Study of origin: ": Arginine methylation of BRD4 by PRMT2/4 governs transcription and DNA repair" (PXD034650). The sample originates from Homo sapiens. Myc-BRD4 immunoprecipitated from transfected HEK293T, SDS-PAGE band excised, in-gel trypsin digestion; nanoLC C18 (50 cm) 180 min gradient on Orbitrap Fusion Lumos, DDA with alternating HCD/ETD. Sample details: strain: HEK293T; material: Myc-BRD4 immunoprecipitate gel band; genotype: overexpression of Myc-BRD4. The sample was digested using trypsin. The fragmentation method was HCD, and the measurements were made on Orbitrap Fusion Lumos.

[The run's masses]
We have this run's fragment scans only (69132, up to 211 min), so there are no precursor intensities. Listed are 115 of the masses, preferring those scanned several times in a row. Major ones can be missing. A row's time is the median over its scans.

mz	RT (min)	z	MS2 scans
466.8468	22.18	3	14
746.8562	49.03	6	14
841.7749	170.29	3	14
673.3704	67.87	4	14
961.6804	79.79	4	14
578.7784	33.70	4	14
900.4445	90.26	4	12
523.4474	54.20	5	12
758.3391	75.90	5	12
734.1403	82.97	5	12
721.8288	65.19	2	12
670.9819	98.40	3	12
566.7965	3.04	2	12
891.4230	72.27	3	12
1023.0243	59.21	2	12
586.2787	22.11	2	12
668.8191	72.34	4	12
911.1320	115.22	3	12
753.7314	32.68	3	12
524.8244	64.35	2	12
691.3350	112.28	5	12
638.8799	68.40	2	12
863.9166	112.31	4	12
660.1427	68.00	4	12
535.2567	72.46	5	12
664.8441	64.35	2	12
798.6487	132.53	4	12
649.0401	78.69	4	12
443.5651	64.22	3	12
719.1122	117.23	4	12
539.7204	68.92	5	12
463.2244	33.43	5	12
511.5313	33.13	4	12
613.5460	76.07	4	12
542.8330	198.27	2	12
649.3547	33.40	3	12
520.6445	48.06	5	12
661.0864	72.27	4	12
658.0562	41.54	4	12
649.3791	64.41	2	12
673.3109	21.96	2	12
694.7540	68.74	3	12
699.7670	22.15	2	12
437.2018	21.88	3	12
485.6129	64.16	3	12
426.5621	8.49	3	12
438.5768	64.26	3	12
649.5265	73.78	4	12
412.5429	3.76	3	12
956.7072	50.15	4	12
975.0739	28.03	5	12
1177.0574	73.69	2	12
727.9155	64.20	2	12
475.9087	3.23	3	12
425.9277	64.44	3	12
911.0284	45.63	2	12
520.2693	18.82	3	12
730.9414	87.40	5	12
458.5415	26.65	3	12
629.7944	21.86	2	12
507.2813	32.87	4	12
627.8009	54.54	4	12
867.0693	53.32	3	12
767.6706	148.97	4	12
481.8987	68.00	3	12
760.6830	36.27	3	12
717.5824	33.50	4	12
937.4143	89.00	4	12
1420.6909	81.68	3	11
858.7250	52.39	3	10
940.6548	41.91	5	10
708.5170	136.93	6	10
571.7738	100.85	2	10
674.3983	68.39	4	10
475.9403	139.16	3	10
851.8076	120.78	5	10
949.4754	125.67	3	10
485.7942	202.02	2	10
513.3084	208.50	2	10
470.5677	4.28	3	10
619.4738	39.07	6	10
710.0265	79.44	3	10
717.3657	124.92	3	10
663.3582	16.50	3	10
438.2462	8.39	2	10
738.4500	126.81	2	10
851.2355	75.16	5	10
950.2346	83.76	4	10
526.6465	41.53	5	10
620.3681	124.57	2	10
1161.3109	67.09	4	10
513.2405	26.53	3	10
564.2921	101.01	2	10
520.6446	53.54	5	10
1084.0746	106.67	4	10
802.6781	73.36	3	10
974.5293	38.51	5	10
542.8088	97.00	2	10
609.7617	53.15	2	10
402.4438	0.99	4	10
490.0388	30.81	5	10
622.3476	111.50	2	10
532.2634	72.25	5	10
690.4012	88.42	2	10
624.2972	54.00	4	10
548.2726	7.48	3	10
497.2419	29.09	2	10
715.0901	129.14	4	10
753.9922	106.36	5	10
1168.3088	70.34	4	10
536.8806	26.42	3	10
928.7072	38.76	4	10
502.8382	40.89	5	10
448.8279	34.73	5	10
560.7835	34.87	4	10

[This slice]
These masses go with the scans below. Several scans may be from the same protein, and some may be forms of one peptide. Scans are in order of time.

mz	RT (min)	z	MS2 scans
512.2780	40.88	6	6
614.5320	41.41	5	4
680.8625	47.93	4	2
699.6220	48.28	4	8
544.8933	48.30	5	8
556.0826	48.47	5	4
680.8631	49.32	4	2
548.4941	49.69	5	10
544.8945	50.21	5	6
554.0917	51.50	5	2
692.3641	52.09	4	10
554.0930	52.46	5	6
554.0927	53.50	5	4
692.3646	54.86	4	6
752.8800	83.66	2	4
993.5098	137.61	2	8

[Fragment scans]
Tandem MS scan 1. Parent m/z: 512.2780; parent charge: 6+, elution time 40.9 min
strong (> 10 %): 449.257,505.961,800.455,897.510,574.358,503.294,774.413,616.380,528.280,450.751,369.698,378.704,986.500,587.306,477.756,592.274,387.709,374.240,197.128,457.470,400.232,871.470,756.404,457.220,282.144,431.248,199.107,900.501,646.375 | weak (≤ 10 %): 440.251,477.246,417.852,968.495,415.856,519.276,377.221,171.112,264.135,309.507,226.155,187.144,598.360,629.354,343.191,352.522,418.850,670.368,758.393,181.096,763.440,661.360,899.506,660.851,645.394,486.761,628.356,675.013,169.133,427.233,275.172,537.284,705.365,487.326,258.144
Peak identities:
171.112  TP-CO internal
181.096  TP-H2O internal
199.107  TP internal
226.155  PK internal
264.135  PPS-H2O internal
282.144  PPS internal
378.704  b7-H2O 2+
387.709  b7 2+
427.233  b8-H2O 2+
431.248  y12 3+
440.251  y8-H2O 2+
449.257  y8 2+
477.246  PIHE internal
477.756  b9-H2O 2+
486.761  b9 2+
528.280  b10-H2O 2+
537.284  b10 2+
574.358  y5
646.375  y12 2+
756.404  b14 2+
774.413  b7
800.455  y7
871.470  b8
897.510  y8
Suggested sequence: RKADTTTPTTIDPIHEPPSLPPEPKTTK (90%)
Protein: Bromodomain-containing protein 4 (BRD4, O60885)

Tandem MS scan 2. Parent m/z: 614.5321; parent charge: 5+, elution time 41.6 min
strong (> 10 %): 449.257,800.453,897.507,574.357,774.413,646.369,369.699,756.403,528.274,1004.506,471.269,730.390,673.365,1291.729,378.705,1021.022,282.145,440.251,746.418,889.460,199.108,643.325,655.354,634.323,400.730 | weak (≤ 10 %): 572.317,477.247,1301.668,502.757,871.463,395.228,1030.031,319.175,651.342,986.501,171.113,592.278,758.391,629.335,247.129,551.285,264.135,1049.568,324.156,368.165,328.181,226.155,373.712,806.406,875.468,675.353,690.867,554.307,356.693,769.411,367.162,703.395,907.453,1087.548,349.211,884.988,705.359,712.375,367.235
The same neutral mass as scan 1, at another charge. Shared peaks include scan 1's b7, b8, b14 2+, y5, y7, y8, y8 2+ and y12 2+.
Peak identities:
171.113  TP-CO internal
199.108  TP internal
226.155  PK internal
264.135  PPS-H2O internal
282.145  PPS internal
324.156  EPP internal
328.181  b6-H2O 2+
349.211  y3
378.705  b7-H2O 2+
395.228  PPSL internal
400.730  y7 2+
440.251  y8-H2O 2+
449.257  y8 2+
471.269  b4
477.247  PIHE internal
528.274  b10-H2O 2+
554.307  b5-H2O
572.317  b5
574.357  y5
646.369  y12 2+
651.342  b12 2+
655.354  b6-H2O
673.365  b6
690.867  b13-H2O 2+
703.395  y6
746.418  a7
756.403  b14 2+
774.413  b7
800.453  y7
871.463  b8
889.460  b16 2+
897.507  y8
1021.022  b19-H2O 2+
1030.031  b19 2+
1291.729  y12
1301.668  b12
Suggested sequence: RKADTTTPTTIDPIHEPPSLPPEPKTTK (99%)
Protein: Bromodomain-containing protein 4 (BRD4, O60885)

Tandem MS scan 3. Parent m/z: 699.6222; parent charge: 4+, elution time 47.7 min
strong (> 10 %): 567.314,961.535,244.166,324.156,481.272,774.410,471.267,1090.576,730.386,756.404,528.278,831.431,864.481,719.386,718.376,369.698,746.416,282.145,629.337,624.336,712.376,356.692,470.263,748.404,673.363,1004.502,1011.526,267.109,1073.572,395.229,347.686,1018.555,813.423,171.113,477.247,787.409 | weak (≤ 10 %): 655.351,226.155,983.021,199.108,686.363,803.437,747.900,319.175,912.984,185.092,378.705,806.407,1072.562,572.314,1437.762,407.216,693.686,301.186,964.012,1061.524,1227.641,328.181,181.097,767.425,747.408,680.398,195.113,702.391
Peak identities: no ion series assigned
Suggested sequence: no reliable match

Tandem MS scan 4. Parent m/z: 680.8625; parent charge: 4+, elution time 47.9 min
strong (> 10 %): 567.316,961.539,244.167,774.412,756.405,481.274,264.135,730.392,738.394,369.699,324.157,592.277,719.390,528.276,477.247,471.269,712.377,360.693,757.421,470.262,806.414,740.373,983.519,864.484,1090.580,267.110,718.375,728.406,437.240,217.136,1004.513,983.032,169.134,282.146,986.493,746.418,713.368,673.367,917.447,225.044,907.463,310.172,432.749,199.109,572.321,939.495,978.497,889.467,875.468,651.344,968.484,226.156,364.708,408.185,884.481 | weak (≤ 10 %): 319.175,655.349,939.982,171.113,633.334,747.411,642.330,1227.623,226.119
Peak identities:
171.113  PT-CO internal
199.109  PT internal
226.156  y2-H2O
244.167  y2
264.135  TT[Dehydrated]P-H2O internal
267.110  HE internal
282.146  TT[Dehydrated]P internal
324.157  EPP internal
369.699  b7-H2O 2+
432.749  y8 2+
437.240  LPPE internal
470.262  y4
471.269  b4
477.247  PIHE internal
481.274  y9 2+
528.276  b10 2+
567.316  y5
572.321  b5
633.334  b12-H2O 2+
642.330  b12 2+
655.349  b6-H2O
673.367  b6
719.390  y13 2+
728.406  a7
738.394  b7-H2O
747.411  b14 2+
756.405  b7
864.484  y8
875.468  y16-NH3 2+
961.539  y9
983.032  y18 2+
1090.580  y10
1227.623  y11
Suggested sequence: RKADTTT[Dehydrated]PTTIDPIHEPPSLPPEPK (40%); alternatively RKADTTTPTT[Dehydrated]IDPIHEPPSLPPEPK (15%); alternatively RKADTTTPT[Dehydrated]TIDPIHEPPSLPPEPK (15%); alternatively RKADTT[Dehydrated]TPTTIDPIHEPPSLPPEPK (5%)
Protein: Bromodomain-containing protein 4 (BRD4, O60885)

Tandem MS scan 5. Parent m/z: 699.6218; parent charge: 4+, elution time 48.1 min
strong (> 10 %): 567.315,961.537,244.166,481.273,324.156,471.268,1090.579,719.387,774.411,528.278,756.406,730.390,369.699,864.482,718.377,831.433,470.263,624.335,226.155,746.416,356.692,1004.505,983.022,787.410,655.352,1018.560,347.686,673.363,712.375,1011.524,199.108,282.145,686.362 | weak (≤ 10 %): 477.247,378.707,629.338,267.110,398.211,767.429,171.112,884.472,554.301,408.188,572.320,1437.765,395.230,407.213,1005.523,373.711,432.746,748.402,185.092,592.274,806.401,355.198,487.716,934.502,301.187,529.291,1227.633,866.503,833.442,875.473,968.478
Peak identities: no ion series assigned
Suggested sequence: unassigned

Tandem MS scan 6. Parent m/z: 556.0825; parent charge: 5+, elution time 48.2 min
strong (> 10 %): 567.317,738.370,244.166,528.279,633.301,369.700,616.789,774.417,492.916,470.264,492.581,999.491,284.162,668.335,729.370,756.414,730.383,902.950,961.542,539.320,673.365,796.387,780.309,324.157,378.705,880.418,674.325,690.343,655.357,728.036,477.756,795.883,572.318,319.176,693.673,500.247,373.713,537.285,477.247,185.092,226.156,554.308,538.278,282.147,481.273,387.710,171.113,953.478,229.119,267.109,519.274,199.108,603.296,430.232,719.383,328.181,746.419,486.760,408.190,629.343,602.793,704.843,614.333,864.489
Peak identities: no ion series assigned
Suggested sequence: unidentified

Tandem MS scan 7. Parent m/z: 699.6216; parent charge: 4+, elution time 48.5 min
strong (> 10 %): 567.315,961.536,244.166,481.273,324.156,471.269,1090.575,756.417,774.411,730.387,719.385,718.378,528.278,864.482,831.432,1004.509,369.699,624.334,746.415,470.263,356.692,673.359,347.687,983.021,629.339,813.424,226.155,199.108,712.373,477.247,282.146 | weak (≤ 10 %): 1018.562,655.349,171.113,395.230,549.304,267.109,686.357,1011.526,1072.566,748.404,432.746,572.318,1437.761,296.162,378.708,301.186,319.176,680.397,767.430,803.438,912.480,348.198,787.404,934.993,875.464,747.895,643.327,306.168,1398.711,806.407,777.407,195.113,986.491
Peak identities:
171.113  TP-CO internal
195.113  PP internal
199.108  TP internal
226.155  y2-H2O
244.166  y2
267.109  HE internal
282.146  PPS internal
306.168  b5-H2O 2+
324.156  EPP internal
356.692  b6-H2O 2+
395.230  PPSL internal
432.746  y8 2+
470.263  y4
477.247  PIHE internal
481.273  y9 2+
549.304  y5-H2O
567.315  y5
629.339  b5
680.397  y6
712.373  b6-H2O
719.385  y13 2+
730.387  b6
767.430  y7
803.438  a7
813.424  b7-H2O
831.432  b7
864.482  y8
875.464  y16-NH3 2+
961.536  y9
983.021  y18 2+
1011.526  b9-H2O
1072.566  y10-H2O
1090.575  y10
1437.761  y13
Suggested sequence: [Carbamidomethyl]-RKADTTTPTTIDPIHEPPSLPPEPK (20%); alternatively RK[Carbamidomethyl]ADTTTPTTIDPIHEPPSLPPEPK (15%); alternatively RKAD[Carbamidomethyl]TTTPTTIDPIHEPPSLPPEPK (15%); alternatively RKADTTTPTTID[Carbamidomethyl]PIHEPPSLPPEPK (10%)
Protein: Bromodomain-containing protein 4 (BRD4, O60885), if the peptide is right

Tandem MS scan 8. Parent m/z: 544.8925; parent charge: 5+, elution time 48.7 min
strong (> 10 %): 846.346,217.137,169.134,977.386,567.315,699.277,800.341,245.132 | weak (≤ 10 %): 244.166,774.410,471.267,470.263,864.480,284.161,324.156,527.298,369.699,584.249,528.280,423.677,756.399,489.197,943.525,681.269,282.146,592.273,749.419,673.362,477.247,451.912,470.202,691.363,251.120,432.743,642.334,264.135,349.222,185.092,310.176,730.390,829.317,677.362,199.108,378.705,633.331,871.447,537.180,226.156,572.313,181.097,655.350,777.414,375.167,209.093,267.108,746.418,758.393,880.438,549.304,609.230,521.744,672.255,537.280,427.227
Peak identities: no ion series assigned
Suggested sequence: no reliable match

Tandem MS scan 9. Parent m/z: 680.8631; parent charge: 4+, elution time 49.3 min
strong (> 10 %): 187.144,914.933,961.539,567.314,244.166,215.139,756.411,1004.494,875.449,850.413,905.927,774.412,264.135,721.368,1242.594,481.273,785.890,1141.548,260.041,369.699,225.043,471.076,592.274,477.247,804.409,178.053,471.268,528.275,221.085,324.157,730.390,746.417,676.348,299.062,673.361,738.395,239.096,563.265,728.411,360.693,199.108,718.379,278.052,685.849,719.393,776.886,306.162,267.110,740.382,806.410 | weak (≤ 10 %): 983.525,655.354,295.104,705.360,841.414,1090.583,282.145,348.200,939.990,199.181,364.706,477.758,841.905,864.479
Peak identities: no ion series assigned
Suggested sequence: not identified

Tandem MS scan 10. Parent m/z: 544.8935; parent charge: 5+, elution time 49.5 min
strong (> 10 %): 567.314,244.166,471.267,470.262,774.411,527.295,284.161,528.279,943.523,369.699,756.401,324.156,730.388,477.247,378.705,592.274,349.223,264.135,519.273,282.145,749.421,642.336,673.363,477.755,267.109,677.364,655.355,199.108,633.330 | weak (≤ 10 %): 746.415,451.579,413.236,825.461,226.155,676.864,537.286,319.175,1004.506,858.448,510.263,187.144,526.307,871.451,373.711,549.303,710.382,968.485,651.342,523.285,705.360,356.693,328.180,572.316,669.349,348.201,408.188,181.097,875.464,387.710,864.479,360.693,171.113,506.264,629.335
Peak identities:
171.113  TP-CO internal
181.097  PT[Dehydrated] internal
199.108  TP internal
226.155  y2-H2O
244.166  y2
264.135  TPT[Dehydrated]-H2O internal
267.109  HE internal
282.145  TPT[Dehydrated] internal
284.161  y5 2+
324.156  EPP internal
328.180  b6-H2O 2+
348.201  PIH internal
378.705  b7-H2O 2+
387.710  b7 2+
470.262  y4
471.267  b4
477.247  PIHE internal
477.755  b9 2+
519.273  b10-H2O 2+
528.279  b10 2+
549.303  y5-H2O
567.314  y5
572.316  b5
633.330  b12-H2O 2+
642.336  b12 2+
655.355  b6-H2O
673.363  b6
710.382  y13-H2O 2+
746.415  a7
749.421  y7-H2O
756.401  b7-H2O
774.411  b7
864.479  y8
875.464  y16-NH3 2+
943.523  y9-H2O
Suggested sequence: RKADTTTPT[Dehydrated]TIDPIHEPPSLPPEPK (50%); alternatively RKADTTTPTTIDPIHEPPS[Dehydrated]LPPEPK (20%); alternatively RKADTTTPTT[Dehydrated]IDPIHEPPSLPPEPK (5%); alternatively RKADTTTPTTID[Dehydrated]PIHEPPSLPPEPK (5%)
Protein: Bromodomain-containing protein 4 (BRD4, O60885), if the peptide is right

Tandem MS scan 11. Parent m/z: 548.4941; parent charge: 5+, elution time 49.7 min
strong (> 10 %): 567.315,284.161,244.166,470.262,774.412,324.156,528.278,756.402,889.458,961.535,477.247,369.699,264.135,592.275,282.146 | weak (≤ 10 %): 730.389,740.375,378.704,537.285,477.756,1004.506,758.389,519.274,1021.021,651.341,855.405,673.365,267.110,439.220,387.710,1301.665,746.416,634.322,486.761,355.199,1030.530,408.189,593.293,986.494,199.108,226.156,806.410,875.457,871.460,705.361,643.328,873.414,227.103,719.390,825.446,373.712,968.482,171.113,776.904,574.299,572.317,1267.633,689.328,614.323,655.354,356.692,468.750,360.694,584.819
Compared with scan 2, this peptide measures about 330.19 Da lighter. The peaks in common include scan 2's b5, b6, b7, b8, b12, b12 2+, b14 2+ and b16 2+. Shifted by that mass, divided by the ion's charge: that scan's y5 to 244.166 (y2 here), y7 to 470.262 (y4 here), y8 to 567.315 (y5 here), y8 2+ to 284.161 (y5 2+ here), y12 to 961.535 (y9 here).
Peak identities:
171.113  TP-CO internal
199.108  TP internal
226.156  y2-H2O
227.103  EP internal
244.166  y2
264.135  PPS-H2O internal
267.110  HE internal
282.146  PPS internal
284.161  y5 2+
324.156  EPP internal
355.199  y3-H2O
378.704  b7-H2O 2+
387.710  b7 2+
470.262  y4
477.247  PIHE internal
477.756  b9-H2O 2+
486.761  b9 2+
528.278  b10-H2O 2+
537.285  b10 2+
567.315  y5
572.317  b5
574.299  PIHEP internal
584.819  b11-H2O 2+
614.323  y11 2+
651.341  b12 2+
655.354  b6-H2O
673.365  b6
719.390  y13 2+
746.416  a7
756.402  b14 2+
774.412  b7
776.904  y14 2+
871.460  b8
875.457  y16-NH3 2+
889.458  b16 2+
961.535  y9
1021.021  b19-H2O 2+
1301.665  b12
Suggested sequence: RKADTTTPTTIDPIHEPPSLPPEPK (99%)
Protein: Bromodomain-containing protein 4 (BRD4, O60885)

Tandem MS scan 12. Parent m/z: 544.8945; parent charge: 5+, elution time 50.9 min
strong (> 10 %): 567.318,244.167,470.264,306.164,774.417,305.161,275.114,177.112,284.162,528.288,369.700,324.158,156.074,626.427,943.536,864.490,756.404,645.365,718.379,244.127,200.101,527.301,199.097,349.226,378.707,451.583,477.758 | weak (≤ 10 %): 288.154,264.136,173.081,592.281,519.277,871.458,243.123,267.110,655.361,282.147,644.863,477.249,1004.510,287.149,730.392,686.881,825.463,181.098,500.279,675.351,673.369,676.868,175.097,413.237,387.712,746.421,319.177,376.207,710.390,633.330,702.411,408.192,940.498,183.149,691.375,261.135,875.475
Peak identities: no ion series assigned
Suggested sequence: no confident match

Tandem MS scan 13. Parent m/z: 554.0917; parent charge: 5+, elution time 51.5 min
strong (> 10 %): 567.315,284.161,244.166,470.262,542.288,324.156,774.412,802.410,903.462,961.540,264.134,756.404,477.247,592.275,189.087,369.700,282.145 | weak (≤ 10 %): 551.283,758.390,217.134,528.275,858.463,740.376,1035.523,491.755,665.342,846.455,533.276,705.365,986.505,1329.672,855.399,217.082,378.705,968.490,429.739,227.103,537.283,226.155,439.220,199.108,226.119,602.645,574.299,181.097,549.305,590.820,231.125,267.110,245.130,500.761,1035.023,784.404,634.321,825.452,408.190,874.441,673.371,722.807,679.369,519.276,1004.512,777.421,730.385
Peak identities:
181.097  TP-H2O internal
189.087  DT-CO internal
199.108  TP internal
217.082  DT internal
226.155  y2-H2O
227.103  PT[Formyl] internal
244.166  y2
264.134  PPS-H2O internal
267.110  HE internal
282.145  PPS internal
284.161  y5 2+
324.156  EPP internal
378.705  b7-H2O 2+
470.262  y4
477.247  PIHE internal
491.755  b9-H2O 2+
500.761  b9 2+
537.283  y10-NH3 2+
549.305  y5-H2O
551.283  b10 2+
567.315  y5
574.299  PIHEP internal
602.645  b16 3+
665.342  b12 2+
673.371  b6
756.404  b7-H2O
774.412  b7
903.462  b16 2+
961.540  y9
1035.023  b19-H2O 2+
1035.523  b19-NH3 2+
1329.672  b12
Suggested sequence: RKADTTTPT[Formyl]TIDPIHEPPSLPPEPK (25%); alternatively RKADTTT[Formyl]PTTIDPIHEPPSLPPEPK (5%)
Protein: Bromodomain-containing protein 4 (BRD4, O60885), if the peptide is right

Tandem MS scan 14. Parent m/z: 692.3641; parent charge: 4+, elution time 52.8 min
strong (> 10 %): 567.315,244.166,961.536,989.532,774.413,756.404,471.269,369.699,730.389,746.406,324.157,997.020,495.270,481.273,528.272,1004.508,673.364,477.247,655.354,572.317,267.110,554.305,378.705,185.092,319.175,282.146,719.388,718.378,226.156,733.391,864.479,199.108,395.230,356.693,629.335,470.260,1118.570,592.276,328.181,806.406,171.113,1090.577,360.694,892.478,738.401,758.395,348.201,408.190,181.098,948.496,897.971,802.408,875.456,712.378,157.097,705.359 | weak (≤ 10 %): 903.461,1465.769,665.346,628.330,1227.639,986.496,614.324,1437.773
Compared with scan 11, this peptide measures about 27.99 Da heavier. The peaks in common include that scan's b6, b7, y2, y4, y5, y9, y11 2+ and y13 2+. Moved by the same mass, divided by the ion's charge: that scan's b16 2+ to 903.461.
Peak identities:
157.097  PS-CO internal
171.113  TP-CO internal
181.098  TP-H2O internal
185.092  PS internal
199.108  TP internal
226.156  y2-H2O
244.166  y2
267.110  HE internal
282.146  PPS internal
324.157  EPP internal
328.181  b6-H2O 2+
348.201  PIH internal
378.705  b7-H2O 2+
395.230  PPSL internal
470.260  y4
471.269  b4
477.247  PIHE internal
481.273  y9 2+
554.305  b5-H2O
567.315  y5
572.317  b5
614.324  y11 2+
655.354  b6-H2O
673.364  b6
719.388  y13 2+
756.404  b7-H2O
774.413  b7
864.479  y8
897.971  y16 2+
903.461  b16 2+
948.496  y17 2+
961.536  y9
997.020  y18 2+
1090.577  y10
1227.639  y11
1437.773  y13
Suggested sequence: RKADTTTPTT[Formyl]IDPIHEPPSLPPEPK (75%); alternatively RKADTTTPT[Formyl]TIDPIHEPPSLPPEPK (5%)
Protein: Bromodomain-containing protein 4 (BRD4, O60885)

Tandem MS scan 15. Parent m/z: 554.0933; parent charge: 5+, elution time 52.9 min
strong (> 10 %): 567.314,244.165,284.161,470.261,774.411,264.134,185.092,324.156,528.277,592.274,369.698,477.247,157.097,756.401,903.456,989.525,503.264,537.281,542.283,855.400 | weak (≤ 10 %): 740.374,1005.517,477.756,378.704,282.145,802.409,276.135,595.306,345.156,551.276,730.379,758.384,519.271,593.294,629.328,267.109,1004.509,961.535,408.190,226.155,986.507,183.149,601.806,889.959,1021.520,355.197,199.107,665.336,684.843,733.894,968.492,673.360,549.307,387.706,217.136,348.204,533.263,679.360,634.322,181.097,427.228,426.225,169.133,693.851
Peak identities:
157.097  PS-CO internal
181.097  TP-H2O internal
185.092  PS internal
199.107  TP internal
226.155  y2-H2O
244.165  y2
264.134  PPS-H2O internal
267.109  HE internal
282.145  PPS internal
284.161  y5 2+
324.156  EPP internal
348.204  PIH internal
355.197  y3-H2O
378.704  b7-H2O 2+
387.706  b7 2+
427.228  b8-H2O 2+
470.261  y4
477.247  PIHE internal
477.756  b9-H2O 2+
537.281  y10-NH3 2+
549.307  y5-H2O
551.276  b10 2+
567.314  y5
665.336  b12 2+
673.360  b6
756.401  b7-H2O
774.411  b7
903.456  b16 2+
961.535  y9
Suggested sequence: RKADTTTPTT[Formyl]IDPIHEPPSLPPEPK (20%); alternatively RKADTTTPT[Formyl]TIDPIHEPPSLPPEPK (20%)
Protein: Bromodomain-containing protein 4 (BRD4, O60885), if the peptide is right

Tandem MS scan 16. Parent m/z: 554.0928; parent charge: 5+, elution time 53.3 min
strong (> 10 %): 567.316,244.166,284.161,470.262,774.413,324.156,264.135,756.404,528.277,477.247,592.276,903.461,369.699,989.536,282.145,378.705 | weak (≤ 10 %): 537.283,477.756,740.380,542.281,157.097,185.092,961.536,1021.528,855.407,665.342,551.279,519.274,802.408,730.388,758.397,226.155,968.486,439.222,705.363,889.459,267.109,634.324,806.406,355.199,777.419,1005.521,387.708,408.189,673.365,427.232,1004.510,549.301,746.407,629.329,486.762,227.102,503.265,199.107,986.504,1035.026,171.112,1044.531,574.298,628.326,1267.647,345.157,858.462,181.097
Peak identities:
171.112  TP-CO internal
181.097  TP-H2O internal
199.107  TP internal
226.155  y2-H2O
227.102  EP internal
244.166  y2
267.109  HE internal
284.161  y5 2+
324.156  EPP internal
355.199  y3-H2O
378.705  b7-H2O 2+
387.708  b7 2+
427.232  b8-H2O 2+
470.262  y4
477.247  PIHE internal
477.756  b9-H2O 2+
486.762  b9 2+
528.277  b10-H2O 2+
537.283  b10 2+
549.301  y5-H2O
551.279  y10-NH3 2+
567.316  y5
574.298  PIHEP internal
628.326  y11 2+
673.365  b6
756.404  b14 2+
774.413  b7
777.419  y7-H2O
889.459  b16 2+
986.504  b18 2+
989.536  y9
1035.026  b19-H2O 2+
Suggested sequence: RKADTTTPTTIDPIHEPPS[Formyl]LPPEPK (30%); alternatively RKADTTTPTT[Formyl]IDPIHEPPSLPPEPK (5%)
Protein: Bromodomain-containing protein 4 (BRD4, O60885), if the peptide is right

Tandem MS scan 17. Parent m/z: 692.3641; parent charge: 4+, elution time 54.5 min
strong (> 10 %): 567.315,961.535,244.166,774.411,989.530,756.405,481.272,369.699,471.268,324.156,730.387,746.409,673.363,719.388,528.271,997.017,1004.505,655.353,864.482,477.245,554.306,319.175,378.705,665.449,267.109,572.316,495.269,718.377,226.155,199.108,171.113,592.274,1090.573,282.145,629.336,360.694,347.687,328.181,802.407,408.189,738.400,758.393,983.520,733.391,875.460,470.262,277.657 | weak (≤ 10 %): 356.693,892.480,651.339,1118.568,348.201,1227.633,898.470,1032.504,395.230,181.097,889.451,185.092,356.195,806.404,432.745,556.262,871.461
Peak identities:
171.113  TP-CO internal
181.097  TP-H2O internal
185.092  PS internal
199.108  TP internal
226.155  y2-H2O
244.166  y2
267.109  HE internal
277.657  b5-H2O 2+
282.145  PPS internal
324.156  EPP internal
328.181  b6-H2O 2+
348.201  PIH internal
378.705  b7-H2O 2+
395.230  PPSL internal
432.745  y8 2+
470.262  y4
471.268  b4
477.245  PIHE internal
481.272  y9 2+
554.306  b5-H2O
556.262  PT[Formyl]TID internal
567.315  y5
572.316  b5
655.353  b6-H2O
673.363  b6
719.388  y13 2+
756.405  b7-H2O
774.411  b7
864.482  y8
871.461  b8
875.460  y16-NH3 2+
961.535  y9
997.017  y18 2+
1090.573  y10
1227.633  y11
Suggested sequence: RKADTTTPT[Formyl]TIDPIHEPPSLPPEPK (30%); alternatively RKADTTTPTT[Formyl]IDPIHEPPSLPPEPK (30%); alternatively RKADTTTPTTIDPIHEPPS[Formyl]LPPEPK (5%)
Protein: Bromodomain-containing protein 4 (BRD4, O60885), if the peptide is right

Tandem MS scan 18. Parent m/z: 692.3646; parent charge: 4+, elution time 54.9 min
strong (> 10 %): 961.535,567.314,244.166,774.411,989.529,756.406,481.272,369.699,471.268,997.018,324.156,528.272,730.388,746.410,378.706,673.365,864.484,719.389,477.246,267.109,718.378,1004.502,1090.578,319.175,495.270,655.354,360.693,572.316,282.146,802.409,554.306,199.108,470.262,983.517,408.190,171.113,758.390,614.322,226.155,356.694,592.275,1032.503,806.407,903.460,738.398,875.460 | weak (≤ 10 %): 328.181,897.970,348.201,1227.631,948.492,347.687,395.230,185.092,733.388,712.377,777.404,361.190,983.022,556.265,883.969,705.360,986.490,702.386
Peak identities:
171.113  TP-CO internal
185.092  PS internal
199.108  TP internal
226.155  y2-H2O
244.166  y2
267.109  HE internal
282.146  PPS internal
324.156  EPP internal
328.181  b6-H2O 2+
348.201  PIH internal
378.706  b7-H2O 2+
395.230  PPSL internal
470.262  y4
471.268  b4
477.246  PIHE internal
481.272  y9 2+
554.306  b5-H2O
556.265  PTT[Formyl]ID internal
567.314  y5
572.316  b5
614.322  y11 2+
655.354  b6-H2O
673.365  b6
719.389  y13 2+
756.406  b7-H2O
774.411  b7
864.484  y8
897.970  y16 2+
903.460  b16 2+
948.492  y17 2+
961.535  y9
997.018  y18 2+
1090.578  y10
1227.631  y11
Suggested sequence: RKADTTTPTT[Formyl]IDPIHEPPSLPPEPK (45%); alternatively RKADTTTPT[Formyl]TIDPIHEPPSLPPEPK (40%)
Protein: Bromodomain-containing protein 4 (BRD4, O60885)

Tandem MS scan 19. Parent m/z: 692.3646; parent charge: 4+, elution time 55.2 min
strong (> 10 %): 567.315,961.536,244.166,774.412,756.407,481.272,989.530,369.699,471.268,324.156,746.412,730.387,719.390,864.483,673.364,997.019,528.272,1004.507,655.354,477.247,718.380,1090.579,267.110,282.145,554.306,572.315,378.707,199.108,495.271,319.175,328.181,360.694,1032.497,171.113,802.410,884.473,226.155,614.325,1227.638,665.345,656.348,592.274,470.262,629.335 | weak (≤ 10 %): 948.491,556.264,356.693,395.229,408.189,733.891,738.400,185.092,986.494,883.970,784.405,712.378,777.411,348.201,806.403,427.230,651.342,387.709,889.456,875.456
Peak identities: no ion series assigned
Suggested sequence: no peptide assigned

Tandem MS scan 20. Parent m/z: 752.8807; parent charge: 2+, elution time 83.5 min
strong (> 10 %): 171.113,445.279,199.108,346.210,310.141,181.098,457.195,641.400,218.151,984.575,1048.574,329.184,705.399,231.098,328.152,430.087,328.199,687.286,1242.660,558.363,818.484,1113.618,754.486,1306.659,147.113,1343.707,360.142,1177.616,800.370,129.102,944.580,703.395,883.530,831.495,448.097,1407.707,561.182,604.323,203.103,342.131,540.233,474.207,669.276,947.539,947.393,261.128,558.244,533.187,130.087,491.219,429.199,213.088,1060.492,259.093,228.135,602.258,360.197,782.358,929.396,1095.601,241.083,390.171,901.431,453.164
Peak identities:
129.102  y1-H2O
130.087  y1-NH3
147.113  y1
171.113  a2
181.098  b2-H2O
199.108  b2
203.103  TE-CO internal
213.088  TE-H2O internal
218.151  y2
228.135  VQ internal
231.098  TE internal
241.083  EE-H2O internal
259.093  EE internal
261.128  IM[Oxidation] internal
310.141  b3-H2O
328.152  b3
328.199  y3-H2O
329.184  y3-NH3
342.131  TEE-H2O internal
346.210  y3
360.142  TEE internal
360.197  M[Oxidation]IV internal
390.171  EIM[Oxidation] internal
429.199  a4
445.279  y4
457.195  b4
491.219  TEIM[Oxidation] internal
540.233  b5-H2O
558.244  b5
558.363  y5
641.400  y6-CH4SO
669.276  b6-H2O
687.286  b6
705.399  y6
754.486  y7-CH4SO
782.358  b7-H2O
800.370  b7
818.484  y7
883.530  y8-CH4SO
929.396  b8-H2O
984.575  y9-CH4SO
1048.574  y9
1060.492  b9
1113.618  y10-CH4SO
1177.616  y10
1242.660  y11-CH4SO
1306.659  y11
1343.707  y12-CH4SO
1407.707  y12
Suggested sequence: PTEETEIM[Oxidation]IVQAK (99%)
Protein: Bromodomain-containing protein 4 (BRD4, O60885)

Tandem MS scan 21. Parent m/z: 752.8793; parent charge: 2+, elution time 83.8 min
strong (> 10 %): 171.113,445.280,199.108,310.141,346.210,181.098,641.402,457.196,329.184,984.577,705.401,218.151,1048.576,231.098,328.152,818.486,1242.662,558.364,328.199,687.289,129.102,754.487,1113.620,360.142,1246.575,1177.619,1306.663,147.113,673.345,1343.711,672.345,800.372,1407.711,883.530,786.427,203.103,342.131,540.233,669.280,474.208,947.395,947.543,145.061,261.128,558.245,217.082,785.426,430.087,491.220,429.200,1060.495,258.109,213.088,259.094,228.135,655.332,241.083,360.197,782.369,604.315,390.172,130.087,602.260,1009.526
The same precursor as scan 20 and at about the same time. Recurring here: that scan's y4, y5, y6, y7, y9, y10, y11 and y12.
Peak identities:
129.102  y1-H2O
130.087  y1-NH3
147.113  y1
171.113  a2
181.098  b2-H2O
199.108  b2
203.103  TE-CO internal
213.088  TE-H2O internal
218.151  y2
228.135  VQ internal
231.098  TE internal
241.083  EE-H2O internal
259.094  EE internal
261.128  IM[Oxidation] internal
310.141  b3-H2O
328.152  b3
328.199  y3-H2O
329.184  y3-NH3
342.131  TEE-H2O internal
346.210  y3
360.142  TEE internal
360.197  M[Oxidation]IV internal
390.172  EIM[Oxidation] internal
429.200  a4
445.280  y4
457.196  b4
491.220  TEIM[Oxidation] internal
540.233  b5-H2O
558.245  b5
558.364  y5
641.402  y6-CH4SO
669.280  b6-H2O
687.289  b6
705.401  y6
754.487  y7-CH4SO
800.372  b7
818.486  y7
883.530  y8-CH4SO
984.577  y9-CH4SO
1048.576  y9
1060.495  b9
1113.620  y10-CH4SO
1177.619  y10
1242.662  y11-CH4SO
1306.663  y11
1343.711  y12-CH4SO
1407.711  y12
Suggested sequence: PTEETEIM[Oxidation]IVQAK (99%)
Protein: Bromodomain-containing protein 4 (BRD4, O60885)

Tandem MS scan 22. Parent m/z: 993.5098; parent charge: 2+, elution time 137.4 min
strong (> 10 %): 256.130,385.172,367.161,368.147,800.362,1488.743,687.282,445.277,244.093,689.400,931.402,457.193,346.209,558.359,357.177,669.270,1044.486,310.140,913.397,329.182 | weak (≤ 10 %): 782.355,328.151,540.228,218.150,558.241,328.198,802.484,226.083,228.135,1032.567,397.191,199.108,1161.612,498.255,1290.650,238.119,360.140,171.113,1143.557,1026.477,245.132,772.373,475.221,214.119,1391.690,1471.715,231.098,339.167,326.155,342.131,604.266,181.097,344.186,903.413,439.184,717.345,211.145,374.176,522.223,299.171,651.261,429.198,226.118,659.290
Compared with scan 20, the neutral mass is about 481.26 Da heavier. Recurring here: that scan's y2, y3, y4 and y5.
Peak identities:
171.113  PT-CO internal
181.097  PT-H2O internal
199.108  PT internal
211.145  LP internal
218.150  y2
226.083  NE-H2O internal
228.135  a2
231.098  TE internal
238.119  b2-H2O
244.093  NE internal
245.132  IM internal
256.130  b2
299.171  VQA internal
310.140  PTE-H2O internal
328.151  PTE internal
328.198  y3-H2O
329.182  y3-NH3
342.131  TEE-H2O internal
346.209  y3
357.177  a3
360.140  TEE internal
367.161  b3-H2O
368.147  b3-NH3
374.176  EIM internal
385.172  b3
445.277  y4
457.193  PTEE internal
475.221  TEIM internal
498.255  b4
558.241  PTEET internal
558.359  y5
687.282  PTEETE internal
689.400  y6
802.484  y7
1032.567  y9
1161.612  y10
1290.650  y11
1391.690  y12
1471.715  y13-NH3
1488.743  y13
Suggested sequence: [Formyl]-INELPTEETEIMIVQAK (85%)
Protein: Bromodomain-containing protein 4 (BRD4, O60885)

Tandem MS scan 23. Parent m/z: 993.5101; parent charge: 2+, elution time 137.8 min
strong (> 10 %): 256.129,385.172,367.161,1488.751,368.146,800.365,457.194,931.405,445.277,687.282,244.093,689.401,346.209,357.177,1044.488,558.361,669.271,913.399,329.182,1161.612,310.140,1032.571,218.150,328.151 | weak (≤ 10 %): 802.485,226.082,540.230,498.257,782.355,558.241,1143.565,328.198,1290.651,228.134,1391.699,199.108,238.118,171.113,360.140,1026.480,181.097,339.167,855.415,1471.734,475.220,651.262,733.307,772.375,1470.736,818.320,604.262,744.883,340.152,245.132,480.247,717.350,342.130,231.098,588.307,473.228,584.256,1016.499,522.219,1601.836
Same precursor as scan 22 and at about the same time. Recurring here: scan 22's y5, y6, y7, y9, y10, y11, y12 and y13.
Peak identities:
171.113  PT-CO internal
181.097  PT-H2O internal
199.108  PT internal
218.150  y2
226.082  NE-H2O internal
228.134  a2
231.098  TE internal
238.118  b2-H2O
244.093  NE internal
245.132  IM internal
256.129  b2
310.140  PTE-H2O internal
328.151  PTE internal
328.198  y3-H2O
329.182  y3-NH3
342.130  TEE-H2O internal
346.209  y3
357.177  a3
360.140  TEE internal
367.161  b3-H2O
368.146  b3-NH3
385.172  b3
445.277  y4
457.194  PTEE internal
475.220  TEIM internal
480.247  b4-H2O
498.257  b4
558.241  PTEET internal
558.361  y5
687.282  PTEETE internal
689.401  y6
744.883  y13 2+
802.485  y7
1032.571  y9
1161.612  y10
1290.651  y11
1391.699  y12
1470.736  y13-H2O
1471.734  y13-NH3
1488.751  y13
1601.836  y14
Suggested sequence: [Formyl]-INELPTEETEIMIVQAK (75%)
Protein: Bromodomain-containing protein 4 (BRD4, O60885), if the peptide is right

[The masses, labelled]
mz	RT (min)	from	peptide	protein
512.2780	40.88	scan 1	RKADTTTPTTIDPIHEPPSLPPEPKTTK	BRD4
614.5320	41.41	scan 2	RKADTTTPTTIDPIHEPPSLPPEPKTTK	BRD4
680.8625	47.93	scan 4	RKADTTT[Dehydrated]PTTIDPIHEPPSLPPEPK (site uncertain)	BRD4
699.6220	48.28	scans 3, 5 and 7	[Carbamidomethyl]-RKADTTTPTTIDPIHEPPSLPPEPK (only a guess)	BRD4, if the peptide is right
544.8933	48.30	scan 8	unknown	-
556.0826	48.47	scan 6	unknown	-
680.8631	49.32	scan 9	unknown	-
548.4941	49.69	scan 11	RKADTTTPTTIDPIHEPPSLPPEPK	BRD4
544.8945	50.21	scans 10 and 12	RKADTTTPT[Dehydrated]TIDPIHEPPSLPPEPK (only a guess)	BRD4, if the peptide is right
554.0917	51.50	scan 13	RKADTTTPT[Formyl]TIDPIHEPPSLPPEPK (only a guess)	BRD4, if the peptide is right
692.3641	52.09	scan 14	RKADTTTPTT[Formyl]IDPIHEPPSLPPEPK (site uncertain)	BRD4
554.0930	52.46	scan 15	RKADTTTPTT[Formyl]IDPIHEPPSLPPEPK (only a guess)	BRD4, if the peptide is right
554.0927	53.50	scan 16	RKADTTTPTTIDPIHEPPS[Formyl]LPPEPK (only a guess)	BRD4, if the peptide is right
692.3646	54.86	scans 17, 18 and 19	RKADTTTPTT[Formyl]IDPIHEPPSLPPEPK (site uncertain)	BRD4
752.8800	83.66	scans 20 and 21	PTEETEIM[Oxidation]IVQAK	BRD4
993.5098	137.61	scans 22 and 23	[Formyl]-INELPTEETEIMIVQAK	BRD4

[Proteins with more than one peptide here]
- Scans 1, 2, 4, 11, 14, 18, 20, 21 and 22: 4 peptides of Bromodomain-containing protein 4 (BRD4, O60885). These scans cover residues 161-177 and 290-317 of its 1362 residues. Scans 7, 10, 13, 15, 16, 17 and 23 may belong here too.